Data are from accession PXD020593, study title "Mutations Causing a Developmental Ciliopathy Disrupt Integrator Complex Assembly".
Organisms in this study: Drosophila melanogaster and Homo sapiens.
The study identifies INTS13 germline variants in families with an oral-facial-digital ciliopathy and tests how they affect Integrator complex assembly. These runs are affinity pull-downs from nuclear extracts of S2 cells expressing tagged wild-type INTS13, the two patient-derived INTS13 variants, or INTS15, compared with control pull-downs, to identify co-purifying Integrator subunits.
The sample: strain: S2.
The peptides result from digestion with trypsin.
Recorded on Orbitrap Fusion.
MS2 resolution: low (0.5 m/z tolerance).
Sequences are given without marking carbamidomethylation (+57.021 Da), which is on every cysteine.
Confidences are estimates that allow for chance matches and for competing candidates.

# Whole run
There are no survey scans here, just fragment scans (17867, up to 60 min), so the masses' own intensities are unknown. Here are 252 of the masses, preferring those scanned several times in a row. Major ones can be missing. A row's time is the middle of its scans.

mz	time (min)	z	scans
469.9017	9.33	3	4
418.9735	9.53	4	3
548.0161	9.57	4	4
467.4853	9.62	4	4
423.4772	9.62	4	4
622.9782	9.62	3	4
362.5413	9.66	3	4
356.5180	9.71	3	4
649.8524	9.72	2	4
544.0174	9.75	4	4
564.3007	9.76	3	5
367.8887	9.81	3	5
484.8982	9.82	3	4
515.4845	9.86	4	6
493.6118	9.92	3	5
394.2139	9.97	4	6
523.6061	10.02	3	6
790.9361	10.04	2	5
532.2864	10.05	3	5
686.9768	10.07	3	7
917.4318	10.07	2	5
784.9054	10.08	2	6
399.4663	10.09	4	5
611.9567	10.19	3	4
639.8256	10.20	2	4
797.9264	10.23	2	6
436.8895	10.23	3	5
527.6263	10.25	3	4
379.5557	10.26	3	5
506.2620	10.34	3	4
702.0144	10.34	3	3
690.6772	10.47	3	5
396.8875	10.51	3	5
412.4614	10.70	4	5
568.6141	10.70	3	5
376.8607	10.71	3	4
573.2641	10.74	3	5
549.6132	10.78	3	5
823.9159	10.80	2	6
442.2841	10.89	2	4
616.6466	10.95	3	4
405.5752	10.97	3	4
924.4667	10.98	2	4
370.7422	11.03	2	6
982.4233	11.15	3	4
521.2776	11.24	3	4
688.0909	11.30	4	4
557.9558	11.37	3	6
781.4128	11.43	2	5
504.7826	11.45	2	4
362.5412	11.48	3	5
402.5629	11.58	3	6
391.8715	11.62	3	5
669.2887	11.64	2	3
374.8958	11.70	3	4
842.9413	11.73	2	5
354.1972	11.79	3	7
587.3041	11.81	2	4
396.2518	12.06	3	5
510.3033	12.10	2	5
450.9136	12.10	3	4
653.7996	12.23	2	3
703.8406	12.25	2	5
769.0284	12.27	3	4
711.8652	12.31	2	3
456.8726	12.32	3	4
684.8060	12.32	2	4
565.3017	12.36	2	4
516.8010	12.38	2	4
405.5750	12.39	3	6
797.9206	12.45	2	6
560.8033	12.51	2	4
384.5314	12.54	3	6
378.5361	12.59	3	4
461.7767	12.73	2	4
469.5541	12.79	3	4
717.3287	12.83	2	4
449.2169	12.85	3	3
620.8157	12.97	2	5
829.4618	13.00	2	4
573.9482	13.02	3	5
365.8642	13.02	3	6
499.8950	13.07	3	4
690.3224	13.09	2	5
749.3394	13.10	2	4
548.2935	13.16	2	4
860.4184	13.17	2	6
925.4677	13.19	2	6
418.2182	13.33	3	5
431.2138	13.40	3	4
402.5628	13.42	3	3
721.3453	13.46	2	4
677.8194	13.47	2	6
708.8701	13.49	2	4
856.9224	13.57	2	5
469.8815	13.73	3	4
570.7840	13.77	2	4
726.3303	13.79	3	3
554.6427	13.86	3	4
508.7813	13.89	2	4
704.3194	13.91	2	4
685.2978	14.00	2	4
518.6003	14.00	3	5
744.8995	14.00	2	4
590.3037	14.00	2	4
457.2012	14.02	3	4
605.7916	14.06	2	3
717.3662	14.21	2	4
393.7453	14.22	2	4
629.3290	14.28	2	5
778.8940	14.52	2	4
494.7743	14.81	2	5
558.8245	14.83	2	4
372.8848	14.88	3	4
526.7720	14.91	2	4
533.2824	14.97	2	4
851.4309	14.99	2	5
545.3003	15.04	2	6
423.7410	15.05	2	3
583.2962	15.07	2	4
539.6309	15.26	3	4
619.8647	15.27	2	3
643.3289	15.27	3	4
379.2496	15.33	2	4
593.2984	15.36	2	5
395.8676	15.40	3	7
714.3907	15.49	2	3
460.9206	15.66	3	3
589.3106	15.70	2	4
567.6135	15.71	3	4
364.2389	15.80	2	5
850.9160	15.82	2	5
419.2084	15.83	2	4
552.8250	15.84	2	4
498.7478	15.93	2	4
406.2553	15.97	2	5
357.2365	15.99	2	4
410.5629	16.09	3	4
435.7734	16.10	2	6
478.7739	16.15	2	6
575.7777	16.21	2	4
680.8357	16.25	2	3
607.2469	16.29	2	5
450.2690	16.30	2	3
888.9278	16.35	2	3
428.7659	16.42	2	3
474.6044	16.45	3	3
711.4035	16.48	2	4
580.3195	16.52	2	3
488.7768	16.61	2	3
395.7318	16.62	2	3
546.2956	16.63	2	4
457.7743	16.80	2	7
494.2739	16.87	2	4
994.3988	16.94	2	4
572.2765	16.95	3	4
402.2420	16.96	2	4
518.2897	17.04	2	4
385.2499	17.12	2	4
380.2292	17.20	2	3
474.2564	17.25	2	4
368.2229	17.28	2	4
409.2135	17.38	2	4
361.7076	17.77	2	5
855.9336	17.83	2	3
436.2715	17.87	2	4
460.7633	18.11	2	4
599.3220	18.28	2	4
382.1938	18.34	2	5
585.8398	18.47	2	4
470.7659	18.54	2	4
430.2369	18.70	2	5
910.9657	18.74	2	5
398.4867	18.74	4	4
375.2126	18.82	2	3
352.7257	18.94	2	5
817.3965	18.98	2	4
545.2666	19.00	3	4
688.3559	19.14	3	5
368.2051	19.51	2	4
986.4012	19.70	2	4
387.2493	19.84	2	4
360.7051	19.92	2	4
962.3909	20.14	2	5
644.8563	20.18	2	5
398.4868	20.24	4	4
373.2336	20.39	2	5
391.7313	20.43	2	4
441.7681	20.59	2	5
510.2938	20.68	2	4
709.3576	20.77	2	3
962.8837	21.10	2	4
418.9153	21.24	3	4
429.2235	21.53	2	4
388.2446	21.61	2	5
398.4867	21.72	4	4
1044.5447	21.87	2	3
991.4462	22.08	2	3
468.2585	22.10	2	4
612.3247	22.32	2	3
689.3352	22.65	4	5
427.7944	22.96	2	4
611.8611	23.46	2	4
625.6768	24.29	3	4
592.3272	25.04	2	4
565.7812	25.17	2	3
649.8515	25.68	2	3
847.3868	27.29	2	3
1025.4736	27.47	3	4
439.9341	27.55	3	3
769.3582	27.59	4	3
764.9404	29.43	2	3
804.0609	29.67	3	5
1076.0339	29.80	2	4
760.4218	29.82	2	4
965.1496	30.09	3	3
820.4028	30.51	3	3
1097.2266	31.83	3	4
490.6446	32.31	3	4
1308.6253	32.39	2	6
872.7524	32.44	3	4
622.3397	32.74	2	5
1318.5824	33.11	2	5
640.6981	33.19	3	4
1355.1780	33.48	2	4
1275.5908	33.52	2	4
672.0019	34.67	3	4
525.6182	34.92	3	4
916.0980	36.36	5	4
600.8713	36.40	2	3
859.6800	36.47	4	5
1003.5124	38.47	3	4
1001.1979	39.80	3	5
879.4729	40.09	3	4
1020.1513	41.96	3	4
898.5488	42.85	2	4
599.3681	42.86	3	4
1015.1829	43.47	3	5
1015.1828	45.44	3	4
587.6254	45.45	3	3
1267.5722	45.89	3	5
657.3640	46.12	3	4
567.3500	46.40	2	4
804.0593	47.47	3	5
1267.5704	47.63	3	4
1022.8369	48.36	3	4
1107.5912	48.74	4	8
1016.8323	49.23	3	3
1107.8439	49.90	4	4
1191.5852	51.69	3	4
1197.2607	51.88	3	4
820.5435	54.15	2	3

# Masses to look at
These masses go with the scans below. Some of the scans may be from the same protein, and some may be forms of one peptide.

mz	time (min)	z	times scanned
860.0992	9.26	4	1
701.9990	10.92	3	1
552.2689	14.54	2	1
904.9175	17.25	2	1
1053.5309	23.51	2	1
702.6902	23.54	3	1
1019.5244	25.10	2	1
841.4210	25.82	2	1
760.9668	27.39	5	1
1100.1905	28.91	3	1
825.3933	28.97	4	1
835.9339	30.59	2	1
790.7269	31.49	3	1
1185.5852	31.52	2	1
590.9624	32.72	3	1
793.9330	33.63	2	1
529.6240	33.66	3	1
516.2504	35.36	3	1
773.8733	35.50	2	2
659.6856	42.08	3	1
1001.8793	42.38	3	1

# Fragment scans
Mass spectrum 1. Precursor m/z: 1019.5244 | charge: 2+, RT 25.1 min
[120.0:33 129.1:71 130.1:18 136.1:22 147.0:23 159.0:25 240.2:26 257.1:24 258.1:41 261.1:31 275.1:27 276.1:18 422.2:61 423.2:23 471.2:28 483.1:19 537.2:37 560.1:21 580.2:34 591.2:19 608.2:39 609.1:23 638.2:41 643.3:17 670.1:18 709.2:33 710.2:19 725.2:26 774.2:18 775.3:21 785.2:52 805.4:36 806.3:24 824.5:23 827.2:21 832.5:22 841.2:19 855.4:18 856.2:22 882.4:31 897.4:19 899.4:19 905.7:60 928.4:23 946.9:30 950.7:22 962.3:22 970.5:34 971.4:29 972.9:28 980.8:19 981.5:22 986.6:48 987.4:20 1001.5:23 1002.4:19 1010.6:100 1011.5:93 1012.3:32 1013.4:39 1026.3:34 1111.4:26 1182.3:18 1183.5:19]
Annotated peaks: 147.0: y1; 275.1: y2; 422.2: y3; 537.2: y4; 638.2: y5; 785.2: y6; 1012.3: y8; 1111.4: y9; 1182.3: y10; 841.2: y14 2+; 905.7: y15 2+; 471.2: b4; 608.2: b5; 709.2: b6; 856.2: b7; 1026.3: b9; 882.4: b15 2+; 257.1: y2-H2O; 591.2: b5-NH3; 580.2: a5; 1010.6: precursor-H2O 2+; 120.0: immonium F; 423.2: y3 13C; 710.2: b6 13C
Best hit: LDKNHTFAVNLFTDFQK, 0.99
From: Eukaryotic translation initiation factor 3 subunit B (eIF3b, Q0E940)

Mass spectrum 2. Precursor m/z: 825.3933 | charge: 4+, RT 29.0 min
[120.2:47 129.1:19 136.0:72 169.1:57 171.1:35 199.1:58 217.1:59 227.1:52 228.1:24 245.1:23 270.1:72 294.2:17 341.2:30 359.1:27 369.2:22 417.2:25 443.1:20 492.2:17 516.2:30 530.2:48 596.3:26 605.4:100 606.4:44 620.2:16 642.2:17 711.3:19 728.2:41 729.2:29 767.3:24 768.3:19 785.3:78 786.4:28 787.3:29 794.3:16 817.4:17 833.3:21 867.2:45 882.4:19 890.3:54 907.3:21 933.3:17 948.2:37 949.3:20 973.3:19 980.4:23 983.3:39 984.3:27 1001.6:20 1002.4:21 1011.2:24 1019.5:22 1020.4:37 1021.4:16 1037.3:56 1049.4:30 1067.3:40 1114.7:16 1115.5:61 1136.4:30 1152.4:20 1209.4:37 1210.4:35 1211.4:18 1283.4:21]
Annotated peaks: 530.2: y5; 728.2: y7; 785.3: y8; 948.2: y9; 1049.4: y10; 245.1: b2; 1019.5: b17 2+; 711.3: y7-NH3; 767.3: y8-H2O; 227.1: b2-H2O; 217.1: a2 or y4 2+; 120.2: immonium F; 136.0: immonium Y; 786.4: y8 13C; 949.3: y9 13C
Best hit: FPHPGTQFVEFSPCENYLVTYGPTPTGQK, 0.90
From: Eukaryotic translation initiation factor 3 subunit B (eIF3b, Q0E940)

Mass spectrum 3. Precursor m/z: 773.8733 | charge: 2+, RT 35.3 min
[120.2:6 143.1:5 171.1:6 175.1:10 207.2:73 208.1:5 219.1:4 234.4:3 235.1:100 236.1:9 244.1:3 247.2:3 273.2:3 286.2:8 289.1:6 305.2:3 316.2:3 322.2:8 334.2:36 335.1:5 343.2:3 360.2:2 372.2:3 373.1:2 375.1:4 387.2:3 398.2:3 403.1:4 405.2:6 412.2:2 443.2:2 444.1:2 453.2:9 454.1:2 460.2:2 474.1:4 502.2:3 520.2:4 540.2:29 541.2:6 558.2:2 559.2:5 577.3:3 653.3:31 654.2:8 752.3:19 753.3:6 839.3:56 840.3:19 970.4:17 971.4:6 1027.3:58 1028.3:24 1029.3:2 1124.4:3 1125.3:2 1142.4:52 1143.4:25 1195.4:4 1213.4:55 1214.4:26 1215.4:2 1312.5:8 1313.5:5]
Annotated peaks: 175.1: y1; 322.2: y2; 453.2: y3; 540.2: y4; 653.3: y5; 752.3: y6; 839.3: y7; 970.4: y8; 1027.3: y9; 1142.4: y10; 1213.4: y11; 1312.5: y12; 235.1: b2; 334.2: b3; 405.2: b4; 520.2: b5; 577.3: b6; 305.2: y2-NH3; 1124.4: y10-H2O; 1195.4: y11-H2O; 316.2: b3-H2O; 387.2: b4-H2O; 502.2: b5-H2O; 559.2: b6-H2O; 207.2: a2; 454.1: y3 13C; 541.2: y4 13C; 654.2: y5 13C; 753.3: y6 13C; 840.3: y7 13C; 971.4: y8 13C; 1028.3: y9 13C; 1143.4: y10 13C; 1214.4: y11 13C; 1313.5: y12 13C
Best hit: SFVADGMSVLSMFR, 0.99
From: Eukaryotic translation initiation factor 3 subunit B (eIF3b, Q0E940)

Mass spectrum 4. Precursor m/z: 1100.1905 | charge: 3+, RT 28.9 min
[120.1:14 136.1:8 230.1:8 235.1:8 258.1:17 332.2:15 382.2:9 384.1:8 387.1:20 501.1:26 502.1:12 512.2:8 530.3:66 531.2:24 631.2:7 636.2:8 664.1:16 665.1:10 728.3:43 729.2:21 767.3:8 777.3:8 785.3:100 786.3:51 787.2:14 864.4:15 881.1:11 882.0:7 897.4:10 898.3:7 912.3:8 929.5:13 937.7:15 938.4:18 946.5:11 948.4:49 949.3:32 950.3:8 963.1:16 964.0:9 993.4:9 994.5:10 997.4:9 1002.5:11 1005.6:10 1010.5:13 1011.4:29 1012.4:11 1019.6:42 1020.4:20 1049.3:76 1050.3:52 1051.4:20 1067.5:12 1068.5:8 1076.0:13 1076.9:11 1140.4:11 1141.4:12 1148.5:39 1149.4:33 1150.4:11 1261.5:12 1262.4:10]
The same neutral mass as scan 2, in a different charge state and at about the same time. Shared peaks include scan 2's b17 2+, y5, y7, y8, y9 and y10.
Annotated peaks: 332.2: y3; 530.3: y5; 631.2: y6; 728.3: y7; 785.3: y8; 948.4: y9; 1049.3: y10; 1148.5: y11; 1261.5: y12; 963.1: y17 2+; 382.2: b3; 912.3: b8; 1011.4: b9; 1140.4: b10; 881.1: b15 2+; 937.7: b16 2+; 1019.6: b17 2+; 1076.0: b18 2+; 512.2: y5-H2O; 767.3: y8-H2O; 997.4: y18-H2O 2+; 993.4: b9-H2O; 994.5: b9-NH3; 1010.5: b17-H2O 2+; 120.1: immonium F; 136.1: immonium Y; 531.2: y5 13C; 729.2: y7 13C; 786.3: y8 13C; 949.3: y9 13C; 1012.4: b9 13C; 1050.3: y10 13C; 1149.4: y11 13C; 1262.4: y12 13C
Best hit: FPHPGTQFVEFSPCENYLVTYGPTPTGQK, 0.99
From: Eukaryotic translation initiation factor 3 subunit B (eIF3b, Q0E940)

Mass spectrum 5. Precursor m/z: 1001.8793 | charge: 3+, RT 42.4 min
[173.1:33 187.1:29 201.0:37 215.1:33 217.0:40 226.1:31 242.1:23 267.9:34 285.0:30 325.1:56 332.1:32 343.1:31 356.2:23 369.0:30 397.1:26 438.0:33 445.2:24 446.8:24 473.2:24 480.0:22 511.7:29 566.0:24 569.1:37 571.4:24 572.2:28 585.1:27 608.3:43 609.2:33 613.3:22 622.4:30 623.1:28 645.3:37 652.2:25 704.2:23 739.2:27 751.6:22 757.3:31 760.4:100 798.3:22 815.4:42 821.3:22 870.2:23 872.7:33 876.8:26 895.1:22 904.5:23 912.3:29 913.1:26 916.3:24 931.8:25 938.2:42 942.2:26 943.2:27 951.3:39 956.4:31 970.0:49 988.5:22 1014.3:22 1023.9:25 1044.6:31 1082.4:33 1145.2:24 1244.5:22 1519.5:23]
Annotated peaks: 332.1: y3; 445.2: y4; 608.3: y5; 369.0: y6 2+; 951.3: y8; 1082.4: y9; 760.4: y14 2+; 201.0: b2; 757.3: b7; 622.4: b12 2+; 876.8: b17 2+; 397.1: b4-H2O; 173.1: a2
Best hit: TVTLQTLMAANVLQPGLGLMTIEYLGQK, 0.90
From: MPN domain-containing protein CG4751 (CG4751, Q9VKJ1)

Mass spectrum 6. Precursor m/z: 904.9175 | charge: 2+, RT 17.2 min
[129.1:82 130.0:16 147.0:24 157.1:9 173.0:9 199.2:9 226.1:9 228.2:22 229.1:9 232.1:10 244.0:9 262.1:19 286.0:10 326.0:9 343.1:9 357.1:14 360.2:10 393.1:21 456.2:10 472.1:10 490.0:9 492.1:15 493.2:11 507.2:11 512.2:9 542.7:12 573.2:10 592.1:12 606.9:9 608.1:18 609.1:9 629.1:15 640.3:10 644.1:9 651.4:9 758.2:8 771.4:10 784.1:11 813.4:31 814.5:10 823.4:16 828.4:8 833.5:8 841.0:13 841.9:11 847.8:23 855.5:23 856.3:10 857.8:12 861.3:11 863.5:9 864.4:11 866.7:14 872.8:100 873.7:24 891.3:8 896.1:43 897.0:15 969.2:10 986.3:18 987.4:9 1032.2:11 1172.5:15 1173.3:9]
Annotated peaks: 232.1: y2; 360.2: y3; 507.2: y4; 608.1: y5; 771.4: y6; 1032.2: y8; 855.5: y14 2+; 228.2: b2; 357.1: b3; 472.1: b4; 573.2: b5; 891.3: b8; 157.1: y1-H2O; 343.1: y3-NH3; 896.1: precursor-H2O 2+; 609.1: y5 13C
Best hit: VKEDTGFNM[+15.9949]YTFQGR, 0.99
From: Eukaryotic translation initiation factor 3 subunit B (eIF3b, Q0E940)

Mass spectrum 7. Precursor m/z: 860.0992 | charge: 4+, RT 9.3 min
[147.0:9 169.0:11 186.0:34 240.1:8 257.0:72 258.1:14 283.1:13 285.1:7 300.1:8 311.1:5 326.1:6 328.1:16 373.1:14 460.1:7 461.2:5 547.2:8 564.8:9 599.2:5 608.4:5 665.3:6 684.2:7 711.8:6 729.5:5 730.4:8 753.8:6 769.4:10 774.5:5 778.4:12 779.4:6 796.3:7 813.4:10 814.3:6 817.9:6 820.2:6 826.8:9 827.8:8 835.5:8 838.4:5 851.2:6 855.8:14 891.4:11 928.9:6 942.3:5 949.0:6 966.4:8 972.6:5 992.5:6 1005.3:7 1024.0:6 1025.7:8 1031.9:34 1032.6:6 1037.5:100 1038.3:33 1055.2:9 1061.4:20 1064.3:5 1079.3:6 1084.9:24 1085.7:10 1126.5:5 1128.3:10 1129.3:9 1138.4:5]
Annotated peaks: 147.0: y1; 373.1: y3; 547.2: y5; 684.2: y6; 813.4: y7; 942.3: y8; 1128.3: y10; 564.8: y10 2+; 608.4: y11 2+; 665.3: y12 2+; 966.4: y17 2+; 1024.0: y18 2+; 1138.4: y20 2+; 1037.5: y27 3+; 1061.4: y28 3+; 1084.9: y29 3+; 186.0: b2; 257.0: b3; 328.1: b4; 796.3: y7-NH3; 169.0: b2-NH3; 240.1: b3-NH3; 311.1: b4-NH3; 300.1: a4; 855.8: precursor-H2O 4+; 814.3: y7 13C; 1129.3: y10 13C
Best hit: ANAAPVEKHEDNDDDQDDENSGEEEHSSPEK, 0.99
From: Chromosomal protein D1 (D1, P22058)

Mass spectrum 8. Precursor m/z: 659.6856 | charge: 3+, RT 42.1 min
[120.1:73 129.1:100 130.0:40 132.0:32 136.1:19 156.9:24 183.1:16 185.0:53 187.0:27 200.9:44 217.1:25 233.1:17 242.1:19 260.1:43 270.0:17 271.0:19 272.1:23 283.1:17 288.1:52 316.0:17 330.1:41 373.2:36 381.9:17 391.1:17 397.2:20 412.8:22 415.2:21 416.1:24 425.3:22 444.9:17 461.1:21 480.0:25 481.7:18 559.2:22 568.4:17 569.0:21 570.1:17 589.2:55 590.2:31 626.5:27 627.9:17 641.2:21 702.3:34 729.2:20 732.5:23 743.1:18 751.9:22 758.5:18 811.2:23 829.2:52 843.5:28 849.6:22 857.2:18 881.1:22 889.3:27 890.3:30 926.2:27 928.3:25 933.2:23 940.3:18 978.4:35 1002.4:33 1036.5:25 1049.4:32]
Annotated peaks: 132.0: y1; 260.1: y2; 373.2: y3; 187.0: y3 2+; 589.2: y5; 702.3: y6; 425.3: y7 2+; 978.4: y8; 1049.4: y9; 185.0: b2; 272.1: b3; 829.2: b8; 928.3: b9; 729.2: b14-H2O 2+; 120.1: immonium F
Best hit: LASEDALEVAEFLSELKI, 0.99
From: eEF1A lysine and N-terminal methyltransferase homolog (CG2614, Q9VIK9)

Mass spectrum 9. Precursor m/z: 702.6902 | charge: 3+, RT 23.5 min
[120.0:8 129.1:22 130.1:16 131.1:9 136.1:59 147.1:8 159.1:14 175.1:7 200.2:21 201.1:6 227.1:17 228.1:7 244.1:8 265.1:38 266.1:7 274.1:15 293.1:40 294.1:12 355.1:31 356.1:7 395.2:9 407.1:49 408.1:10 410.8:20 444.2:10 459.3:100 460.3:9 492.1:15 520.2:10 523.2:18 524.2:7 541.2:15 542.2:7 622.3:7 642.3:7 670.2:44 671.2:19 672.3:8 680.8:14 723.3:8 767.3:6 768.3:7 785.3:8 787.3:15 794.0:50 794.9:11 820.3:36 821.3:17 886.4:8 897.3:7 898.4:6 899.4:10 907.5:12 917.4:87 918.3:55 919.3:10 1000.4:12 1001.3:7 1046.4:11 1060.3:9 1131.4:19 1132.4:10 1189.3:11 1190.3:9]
Annotated peaks: 147.1: y1; 294.1: y2; 395.2: y3; 523.2: y4; 622.3: y5; 723.3: y6; 820.3: y7; 410.8: y7 2+; 917.4: y8; 459.3: y8 2+; 1046.4: y9; 680.8: y11 2+; 794.0: y13 2+; 907.5: y15 2+; 293.1: b2; 407.1: b3; 520.2: b4; 1060.3: b8; 1189.3: b9; 129.1: y1-H2O; 265.1: a2; 899.4: y8-H2O or y15-NH3 2+; 120.0: immonium F; 136.1: immonium Y; 159.1: immonium W; 408.1: b3 13C; 524.2: y4 13C; 821.3: y7 13C; 918.3: y8 13C; 1190.3: b9 13C
Best hit: YENIPEKWEPPTVQTFK, 0.99
From: Eukaryotic translation initiation factor 3 subunit B (eIF3b, Q0E940)

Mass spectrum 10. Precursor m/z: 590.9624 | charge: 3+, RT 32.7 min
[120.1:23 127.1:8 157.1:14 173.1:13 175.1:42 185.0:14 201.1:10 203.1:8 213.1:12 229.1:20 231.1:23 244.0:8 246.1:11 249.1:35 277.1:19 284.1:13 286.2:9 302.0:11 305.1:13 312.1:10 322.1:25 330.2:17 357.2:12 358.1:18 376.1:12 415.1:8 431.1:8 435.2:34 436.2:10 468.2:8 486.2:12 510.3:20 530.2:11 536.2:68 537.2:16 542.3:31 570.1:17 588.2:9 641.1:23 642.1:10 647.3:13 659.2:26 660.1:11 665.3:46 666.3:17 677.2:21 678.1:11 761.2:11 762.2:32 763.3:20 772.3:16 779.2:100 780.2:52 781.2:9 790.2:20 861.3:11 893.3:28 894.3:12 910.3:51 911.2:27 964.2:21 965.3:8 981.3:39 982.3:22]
Annotated peaks: 175.1: y1; 322.1: y2; 435.2: y3; 536.2: y4; 665.3: y5; 779.2: y6; 910.3: y7; 981.3: y8; 277.1: b2; 376.1: b3; 677.2: b6; 790.2: b7; 861.3: b8; 431.1: b8 2+; 157.1: y1-H2O; 647.3: y5-H2O; 358.1: b3-H2O; 588.2: b5-H2O; 659.2: b6-H2O; 249.1: a2; 120.1: immonium F; 436.2: y3 13C; 537.2: y4 13C; 660.1: b6-H2O 13C; 666.3: y5 13C; 678.1: b6 13C; 780.2: y6 13C; 911.2: y7 13C; 982.3: y8 13C
Best hit: EFVETALAMNETLFR, 0.99
From: Polyadenylate-binding protein 2 (Pabp2, Q7KNF2)

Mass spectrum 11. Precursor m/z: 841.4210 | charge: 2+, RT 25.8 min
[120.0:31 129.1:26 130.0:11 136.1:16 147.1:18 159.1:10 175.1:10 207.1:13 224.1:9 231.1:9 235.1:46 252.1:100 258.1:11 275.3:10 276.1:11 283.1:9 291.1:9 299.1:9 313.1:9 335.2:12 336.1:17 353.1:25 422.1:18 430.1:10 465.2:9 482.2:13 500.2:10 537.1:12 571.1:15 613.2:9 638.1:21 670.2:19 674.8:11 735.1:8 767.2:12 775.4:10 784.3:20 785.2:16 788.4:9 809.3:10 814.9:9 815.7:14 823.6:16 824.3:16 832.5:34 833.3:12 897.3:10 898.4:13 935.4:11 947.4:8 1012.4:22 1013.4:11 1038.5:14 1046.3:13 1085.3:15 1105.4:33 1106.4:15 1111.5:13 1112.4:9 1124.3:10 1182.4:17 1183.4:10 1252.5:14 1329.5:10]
Relative to scan 1, this peptide measures about 356.21 Da lighter. Shared peaks include that scan's y1, y3, y4, y5, y6, y8, y9 and y10. Moved by the same mass: that scan's b5 to 252.1 (b2 here), b6 to 353.1 (b3 here), b7 to 500.2 (b4 here), b9 to 670.2 (b6 here).
Annotated peaks: 147.1: y1; 422.1: y3; 537.1: y4; 638.1: y5; 785.2: y6; 898.4: y7; 1012.4: y8; 1111.5: y9; 1182.4: y10; 1329.5: y11; 252.1: b2; 353.1: b3; 500.2: b4; 571.1: b5; 670.2: b6; 897.3: b8; 235.1: b2-NH3; 336.1: b3-NH3; 482.2: b4-H2O; 224.1: a2; 767.2: b7-NH3 or y6-H2O; 784.3: b7 or y13 2+; 832.5: precursor-H2O 2+; 120.0: immonium F; 1013.4: y8 13C; 1112.4: y9 13C; 1183.4: y10 13C
Best hit: NHTFAVNLFTDFQK, 0.99
From: Eukaryotic translation initiation factor 3 subunit B (eIF3b, Q0E940)

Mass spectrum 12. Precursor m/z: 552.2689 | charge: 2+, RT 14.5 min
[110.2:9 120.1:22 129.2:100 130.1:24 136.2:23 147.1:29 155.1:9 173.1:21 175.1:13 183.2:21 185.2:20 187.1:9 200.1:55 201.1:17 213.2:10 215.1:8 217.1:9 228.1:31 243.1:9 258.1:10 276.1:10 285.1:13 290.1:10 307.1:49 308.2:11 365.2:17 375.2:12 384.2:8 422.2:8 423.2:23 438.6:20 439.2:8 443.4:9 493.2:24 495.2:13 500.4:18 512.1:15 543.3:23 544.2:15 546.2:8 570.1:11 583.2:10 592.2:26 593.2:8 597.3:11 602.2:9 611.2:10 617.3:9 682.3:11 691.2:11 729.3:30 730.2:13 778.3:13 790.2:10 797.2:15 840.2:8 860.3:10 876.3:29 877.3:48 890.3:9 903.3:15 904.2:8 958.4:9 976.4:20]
Annotated peaks: 147.1: y1; 307.1: y2; 422.2: y3; 493.2: y4; 592.2: y5; 729.3: y6; 365.2: y6 2+; 876.3: y7; 439.2: y7 2+; 228.1: b2; 375.2: b3; 512.1: b4; 611.2: b5; 682.3: b6; 129.2: y1-H2O; 200.1: a2; 495.2: b4-NH3 or y8 2+; 543.3: precursor-H2O 2+; 120.1: immonium F; 593.2: y5 13C; 730.2: y6 13C
Best hit: NLFHVADCK, 0.99
From: Eukaryotic translation initiation factor 3 subunit B (eIF3b, Q0E940)

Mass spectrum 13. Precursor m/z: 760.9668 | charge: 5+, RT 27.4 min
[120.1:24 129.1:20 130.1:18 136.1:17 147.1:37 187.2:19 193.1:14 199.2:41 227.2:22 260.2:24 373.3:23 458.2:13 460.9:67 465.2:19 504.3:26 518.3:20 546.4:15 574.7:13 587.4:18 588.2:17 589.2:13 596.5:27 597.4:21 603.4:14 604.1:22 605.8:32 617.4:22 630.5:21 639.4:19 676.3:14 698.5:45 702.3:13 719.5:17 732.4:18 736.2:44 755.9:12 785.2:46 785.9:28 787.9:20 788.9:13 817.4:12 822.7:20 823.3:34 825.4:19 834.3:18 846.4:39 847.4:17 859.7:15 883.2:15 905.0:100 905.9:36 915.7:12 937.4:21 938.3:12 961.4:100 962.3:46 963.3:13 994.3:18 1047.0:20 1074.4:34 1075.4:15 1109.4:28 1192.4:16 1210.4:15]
Annotated peaks: 460.9: y7 2+; 719.5: y12 2+; 787.9: y13 2+; 905.0: y15 2+; 1047.0: y18 2+; 698.5: y18 3+; 736.2: y19 3+; 785.2: y20 3+; 518.3: b5; 504.3: y4-H2O; 147.1: a2; 937.4: a9; 961.4: y16 2+ or b26 3+; 120.1: immonium F
Best hit: SSNTQQFGDNQQLFLGNIPHHASEDDLREIFSR, 0.90
From: Rasputin (rin, Q9NH72)

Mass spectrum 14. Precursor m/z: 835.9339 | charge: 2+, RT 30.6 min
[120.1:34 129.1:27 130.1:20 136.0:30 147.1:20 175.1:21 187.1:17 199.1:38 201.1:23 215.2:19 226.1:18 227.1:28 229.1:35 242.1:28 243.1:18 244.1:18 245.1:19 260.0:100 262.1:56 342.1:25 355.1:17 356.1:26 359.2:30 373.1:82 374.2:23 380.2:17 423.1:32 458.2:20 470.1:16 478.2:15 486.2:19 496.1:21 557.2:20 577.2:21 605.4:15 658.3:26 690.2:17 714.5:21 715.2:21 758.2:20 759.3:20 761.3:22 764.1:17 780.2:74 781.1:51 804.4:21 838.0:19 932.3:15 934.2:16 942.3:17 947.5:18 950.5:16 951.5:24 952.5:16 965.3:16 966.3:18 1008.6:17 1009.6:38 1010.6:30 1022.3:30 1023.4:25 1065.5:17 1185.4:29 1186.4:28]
Annotated peaks: 147.1: y1; 423.1: y3; 780.2: y6; 965.3: y8; 1022.3: y9; 1185.4: y10; 260.0: b2; 373.1: b3; 486.2: b4; 129.1: y1-H2O; 355.1: b3-H2O; 356.1: b3-NH3; 458.2: a4; 120.1: immonium F; 136.0: immonium Y; 374.2: b3 13C
Best hit: MQLIYGGQPFIFEK, 0.99
From: Isoform 62.3 of Modifier of mdg4 (mod(mdg4), Q86B87-4) (or a close relative)

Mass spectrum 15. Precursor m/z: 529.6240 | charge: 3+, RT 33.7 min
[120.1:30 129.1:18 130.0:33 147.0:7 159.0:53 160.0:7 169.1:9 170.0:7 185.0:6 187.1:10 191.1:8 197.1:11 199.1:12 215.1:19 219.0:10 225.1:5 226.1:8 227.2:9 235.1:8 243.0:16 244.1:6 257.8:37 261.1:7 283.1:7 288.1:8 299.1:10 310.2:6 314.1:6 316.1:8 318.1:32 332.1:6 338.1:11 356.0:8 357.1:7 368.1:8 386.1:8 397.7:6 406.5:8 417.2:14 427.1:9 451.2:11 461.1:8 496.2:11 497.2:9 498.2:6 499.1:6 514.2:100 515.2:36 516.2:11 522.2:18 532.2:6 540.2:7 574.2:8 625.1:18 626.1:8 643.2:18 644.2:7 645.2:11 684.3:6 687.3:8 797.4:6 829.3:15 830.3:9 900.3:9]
Annotated peaks: 147.0: y1; 261.1: y2; 318.1: y3; 417.2: y4; 514.2: y5; 257.8: y5 2+; 643.2: y6; 829.3: y7; 900.3: y8; 243.0: b2; 356.0: b3; 540.2: b5; 687.3: b6; 129.1: y1-H2O; 130.0: y1-NH3; 496.2: y5-H2O; 625.1: y6-H2O; 225.1: b2-H2O; 338.1: b3-H2O; 522.2: b5-H2O; 215.1: a2; 451.2: b4-H2O or y8 2+; 120.1: immonium F; 159.0: immonium W; 515.2: y5 13C; 626.1: y6-H2O 13C; 644.2: y6 13C; 830.3: y7 13C
Best hit: ELILAFAWEPVGNK, 0.99
From: Eukaryotic translation initiation factor 3 subunit B (eIF3b, Q0E940)

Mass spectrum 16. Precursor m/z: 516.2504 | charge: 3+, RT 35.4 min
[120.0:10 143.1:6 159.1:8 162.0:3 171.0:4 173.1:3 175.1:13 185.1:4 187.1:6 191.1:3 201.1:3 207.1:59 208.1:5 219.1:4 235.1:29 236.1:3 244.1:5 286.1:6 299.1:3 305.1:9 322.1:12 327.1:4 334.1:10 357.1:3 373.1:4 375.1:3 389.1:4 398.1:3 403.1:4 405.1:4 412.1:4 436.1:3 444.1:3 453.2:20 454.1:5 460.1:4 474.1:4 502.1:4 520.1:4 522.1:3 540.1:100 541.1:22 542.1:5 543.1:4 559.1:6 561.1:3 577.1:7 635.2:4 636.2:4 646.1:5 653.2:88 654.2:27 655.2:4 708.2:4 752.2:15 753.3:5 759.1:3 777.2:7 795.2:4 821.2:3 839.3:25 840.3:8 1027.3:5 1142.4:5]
Same neutral mass as scan 3, in a different charge state and at about the same time. Shared peaks include scan 3's y1, y2, y3, y4, y5, y6, y7 and y10.
Annotated peaks: 175.1: y1; 322.1: y2; 453.2: y3; 540.1: y4; 653.2: y5; 327.1: y5 2+; 752.2: y6; 839.3: y7; 1142.4: y10; 235.1: b2; 334.1: b3; 405.1: b4; 520.1: b5; 577.1: b6; 708.2: b7; 795.2: b8; 398.1: b8 2+; 305.1: y2-NH3; 436.1: y3-NH3; 522.1: y4-H2O; 635.2: y5-H2O; 502.1: b5-H2O; 207.1: a2; 120.0: immonium F; 454.1: y3 13C; 541.1: y4 13C; 654.2: y5 13C; 753.3: y6 13C; 840.3: y7 13C
Best hit: SFVADGMSVLSMFR, 0.99
From: Eukaryotic translation initiation factor 3 subunit B (eIF3b, Q0E940)

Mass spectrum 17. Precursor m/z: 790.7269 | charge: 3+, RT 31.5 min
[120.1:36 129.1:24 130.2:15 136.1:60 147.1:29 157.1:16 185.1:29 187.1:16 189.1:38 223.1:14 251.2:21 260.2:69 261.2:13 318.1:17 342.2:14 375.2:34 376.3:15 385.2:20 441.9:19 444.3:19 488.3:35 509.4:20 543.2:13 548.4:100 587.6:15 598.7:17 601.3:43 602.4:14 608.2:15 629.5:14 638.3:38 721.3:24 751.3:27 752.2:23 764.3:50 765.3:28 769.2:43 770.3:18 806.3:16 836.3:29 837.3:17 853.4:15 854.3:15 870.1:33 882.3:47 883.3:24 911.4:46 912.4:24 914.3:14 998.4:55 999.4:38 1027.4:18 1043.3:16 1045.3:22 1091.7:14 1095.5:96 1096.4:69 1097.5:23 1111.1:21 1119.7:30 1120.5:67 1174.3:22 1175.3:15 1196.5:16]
Annotated peaks: 147.1: y1; 260.2: y2; 375.2: y3; 488.3: y4; 601.3: y5; 764.3: y6; 911.4: y7; 1095.5: y9; 548.4: y9 2+; 1196.5: y10; 598.7: y10 2+; 870.1: y14 2+; 1091.7: y18 2+; 1120.5: y19 2+; 189.1: b2; 318.1: b3; 769.2: b7; 385.2: b7 2+; 882.3: b8; 441.9: b8 2+; 1045.3: b9; 1174.3: b10; 587.6: b10 2+; 638.3: b11 2+; 129.1: y1-H2O; 1111.1: y19-H2O 2+; 751.3: b7-H2O; 721.3: b13-H2O 2+; 998.4: y8 or b17 2+; 1027.4: b9-H2O or y17 2+; 120.1: immonium F; 136.1: immonium Y; 602.4: y5 13C; 765.3: y6 13C; 770.3: b7 13C; 883.3: b8 13C; 912.4: y7 13C; 1096.4: y9 13C; 1175.3: b10 13C
Best hit: MGENSIHIYETPSFYLLDLK, 0.99
From: Eukaryotic translation initiation factor 3 subunit B (eIF3b, Q0E940)

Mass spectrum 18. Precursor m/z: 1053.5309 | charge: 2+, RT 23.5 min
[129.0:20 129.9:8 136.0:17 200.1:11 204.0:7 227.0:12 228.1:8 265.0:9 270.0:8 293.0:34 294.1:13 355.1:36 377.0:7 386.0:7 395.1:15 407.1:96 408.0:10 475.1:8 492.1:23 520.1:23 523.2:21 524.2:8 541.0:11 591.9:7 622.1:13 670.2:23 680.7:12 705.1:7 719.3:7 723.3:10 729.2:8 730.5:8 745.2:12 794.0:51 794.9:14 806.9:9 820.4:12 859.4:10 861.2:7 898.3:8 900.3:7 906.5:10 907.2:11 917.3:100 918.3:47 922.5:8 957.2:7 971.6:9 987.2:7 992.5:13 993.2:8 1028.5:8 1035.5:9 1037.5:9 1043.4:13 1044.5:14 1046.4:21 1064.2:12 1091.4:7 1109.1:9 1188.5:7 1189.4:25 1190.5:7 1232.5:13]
Same neutral mass as scan 9, in a different charge state and at about the same time. The peaks in common include scan 9's y4, y5, y6, y7, y8, y9, y11 2+ and y13 2+.
Annotated peaks: 294.1: y2; 395.1: y3; 523.2: y4; 622.1: y5; 723.3: y6; 820.4: y7; 917.3: y8; 1046.4: y9; 1232.5: y10; 680.7: y11 2+; 745.2: y12 2+; 794.0: y13 2+; 293.0: b2; 407.1: b3; 520.1: b4; 1189.4: b9; 129.0: y1-H2O; 377.0: y3-H2O; 1028.5: y9-H2O; 729.2: b6-NH3; 1043.4: b8-NH3; 265.0: a2; 492.1: a4; 1044.5: precursor-H2O 2+; 408.0: b3 13C; 524.2: y4 13C; 918.3: y8 13C; 1190.5: b9 13C
Best hit: YENIPEKWEPPTVQTFK, 0.99
From: Eukaryotic translation initiation factor 3 subunit B (eIF3b, Q0E940)

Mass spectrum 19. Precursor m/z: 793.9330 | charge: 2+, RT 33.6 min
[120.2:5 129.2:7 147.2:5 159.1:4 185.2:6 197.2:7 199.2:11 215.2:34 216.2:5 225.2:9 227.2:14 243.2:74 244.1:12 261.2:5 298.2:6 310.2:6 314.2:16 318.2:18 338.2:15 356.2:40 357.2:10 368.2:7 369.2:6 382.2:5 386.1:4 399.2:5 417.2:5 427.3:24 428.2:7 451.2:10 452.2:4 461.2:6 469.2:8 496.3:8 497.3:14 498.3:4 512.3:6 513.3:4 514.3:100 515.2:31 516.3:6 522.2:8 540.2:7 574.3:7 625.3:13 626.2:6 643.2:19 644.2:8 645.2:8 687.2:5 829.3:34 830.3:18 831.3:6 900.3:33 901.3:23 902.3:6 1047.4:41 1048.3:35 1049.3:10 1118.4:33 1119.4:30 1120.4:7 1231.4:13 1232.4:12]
The same neutral mass as scan 15, at another charge and at about the same time. Shared peaks include that scan's y1, y2, y3, y4, y5, y6, y7 and y8.
Annotated peaks: 147.2: y1; 261.2: y2; 318.2: y3; 417.2: y4; 514.3: y5; 643.2: y6; 829.3: y7; 900.3: y8; 1047.4: y9; 1118.4: y10; 1231.4: y11; 243.2: b2; 356.2: b3; 469.2: b4; 540.2: b5; 687.2: b6; 399.2: y4-H2O; 496.3: y5-H2O; 497.3: y5-NH3; 625.3: y6-H2O; 225.2: b2-H2O; 338.2: b3-H2O; 451.2: b4-H2O; 522.2: b5-H2O; 215.2: a2; 512.3: a5; 159.1: immonium W; 357.2: b3 13C; 452.2: b4-H2O 13C; 498.3: y5-NH3 13C; 515.2: y5 13C; 644.2: y6 13C; 830.3: y7 13C; 901.3: y8 13C; 1048.3: y9 13C; 1119.4: y10 13C; 1232.4: y11 13C
Best hit: ELILAFAWEPVGNK, 0.99
From: Eukaryotic translation initiation factor 3 subunit B (eIF3b, Q0E940)

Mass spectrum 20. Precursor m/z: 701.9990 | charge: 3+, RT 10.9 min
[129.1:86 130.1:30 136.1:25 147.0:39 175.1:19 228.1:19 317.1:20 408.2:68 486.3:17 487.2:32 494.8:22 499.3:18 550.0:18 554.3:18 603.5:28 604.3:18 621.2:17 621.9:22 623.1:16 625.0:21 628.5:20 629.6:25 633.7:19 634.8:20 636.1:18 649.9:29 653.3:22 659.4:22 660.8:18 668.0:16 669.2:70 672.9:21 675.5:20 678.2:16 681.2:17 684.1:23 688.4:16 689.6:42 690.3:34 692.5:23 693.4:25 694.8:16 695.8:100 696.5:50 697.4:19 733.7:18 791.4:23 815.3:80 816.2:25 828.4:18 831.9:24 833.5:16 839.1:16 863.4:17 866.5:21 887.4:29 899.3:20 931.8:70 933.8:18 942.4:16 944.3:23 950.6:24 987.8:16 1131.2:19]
Annotated peaks: 147.0: y1; 317.1: y3; 815.3: y8; 408.2: y8 2+; 487.2: y10 2+; 629.6: y13 2+; 887.4: y17 2+; 944.3: y18 2+; 987.8: y19 2+; 690.3: b6; 1131.2: b10; 129.1: y1-H2O; 899.3: b8-H2O or y9-NH3; 695.8: precursor-H2O 3+; 816.2: y8 13C
Best hit: ESNDEDRAVDGTPTKGDGLK, 0.99
From: Chromosomal protein D1 (D1, P22058)

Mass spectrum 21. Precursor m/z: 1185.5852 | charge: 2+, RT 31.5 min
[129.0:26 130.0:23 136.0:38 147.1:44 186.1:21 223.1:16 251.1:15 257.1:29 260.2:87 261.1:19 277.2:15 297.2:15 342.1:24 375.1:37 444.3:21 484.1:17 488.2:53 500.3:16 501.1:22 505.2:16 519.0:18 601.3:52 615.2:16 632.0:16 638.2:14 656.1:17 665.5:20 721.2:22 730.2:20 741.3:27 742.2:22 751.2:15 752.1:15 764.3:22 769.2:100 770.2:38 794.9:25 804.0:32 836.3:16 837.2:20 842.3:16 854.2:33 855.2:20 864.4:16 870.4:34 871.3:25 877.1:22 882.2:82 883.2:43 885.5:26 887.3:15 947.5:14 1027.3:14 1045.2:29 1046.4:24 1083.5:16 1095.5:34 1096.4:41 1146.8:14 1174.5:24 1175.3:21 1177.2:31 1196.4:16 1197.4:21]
The same neutral mass as scan 17, in a different charge state and at about the same time. Shared peaks include scan 17's y1, y2, y3, y4, y5, y6, y9 and y14 2+.
Annotated peaks: 147.1: y1; 260.2: y2; 375.1: y3; 488.2: y4; 601.3: y5; 764.3: y6; 1095.5: y9; 870.4: y14 2+; 519.0: b5; 632.0: b6; 769.2: b7; 882.2: b8; 1174.5: b10; 638.2: b11 2+; 804.0: b14 2+; 129.0: y1-H2O; 501.1: b5-H2O; 615.2: b6-NH3; 751.2: b7-H2O; 864.4: b8-H2O; 741.3: a7; 136.0: immonium Y; 770.2: b7 13C; 883.2: b8 13C; 1175.3: b10 13C
Best hit: MGENSIHIYETPSFYLLDLK, 0.99
From: Eukaryotic translation initiation factor 3 subunit B (eIF3b, Q0E940)

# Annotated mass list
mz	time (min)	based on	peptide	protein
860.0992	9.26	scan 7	ANAAPVEKHEDNDDDQDDENSGEEEHSSPEK	D1
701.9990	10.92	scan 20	ESNDEDRAVDGTPTKGDGLK	D1
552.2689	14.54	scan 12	NLFHVADCK	eIF3b
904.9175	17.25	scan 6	VKEDTGFNM[+15.9949]YTFQGR	eIF3b
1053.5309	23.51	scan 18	YENIPEKWEPPTVQTFK	eIF3b
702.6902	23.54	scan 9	YENIPEKWEPPTVQTFK	eIF3b
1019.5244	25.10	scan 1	LDKNHTFAVNLFTDFQK	eIF3b
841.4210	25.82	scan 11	NHTFAVNLFTDFQK	eIF3b
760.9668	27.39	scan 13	SSNTQQFGDNQQLFLGNIPHHASEDDLREIFSR	rin
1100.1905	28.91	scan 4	FPHPGTQFVEFSPCENYLVTYGPTPTGQK	eIF3b
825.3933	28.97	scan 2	FPHPGTQFVEFSPCENYLVTYGPTPTGQK	eIF3b
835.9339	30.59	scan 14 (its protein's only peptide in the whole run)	MQLIYGGQPFIFEK	mod(mdg4) (or a close relative) (rests on one peptide)
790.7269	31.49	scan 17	MGENSIHIYETPSFYLLDLK	eIF3b
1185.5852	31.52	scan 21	MGENSIHIYETPSFYLLDLK	eIF3b
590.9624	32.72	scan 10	EFVETALAMNETLFR	Pabp2
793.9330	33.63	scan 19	ELILAFAWEPVGNK	eIF3b
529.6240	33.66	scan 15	ELILAFAWEPVGNK	eIF3b
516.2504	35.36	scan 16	SFVADGMSVLSMFR	eIF3b
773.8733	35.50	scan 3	SFVADGMSVLSMFR	eIF3b
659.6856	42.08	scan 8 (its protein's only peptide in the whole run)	LASEDALEVAEFLSELKI	CG2614 (rests on one peptide)
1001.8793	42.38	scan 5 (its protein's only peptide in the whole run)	TVTLQTLMAANVLQPGLGLMTIEYLGQK	CG4751 (rests on one peptide)

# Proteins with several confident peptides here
- Scans 1, 2, 3, 4, 6, 9, 11, 12, 15, 16, 17, 18, 19 and 21: 9 peptides of Eukaryotic translation initiation factor 3 subunit B (eIF3b, Q0E940). These scans cover residues 128-161, 247-275, 289-302, 313-332, 380-388, 445-458 and 556-570 of its 690 residues.
- Scans 7 and 20: 2 peptides of Chromosomal protein D1 (D1, P22058). These scans cover residues 226-256 and 310-329 of its 355 residues.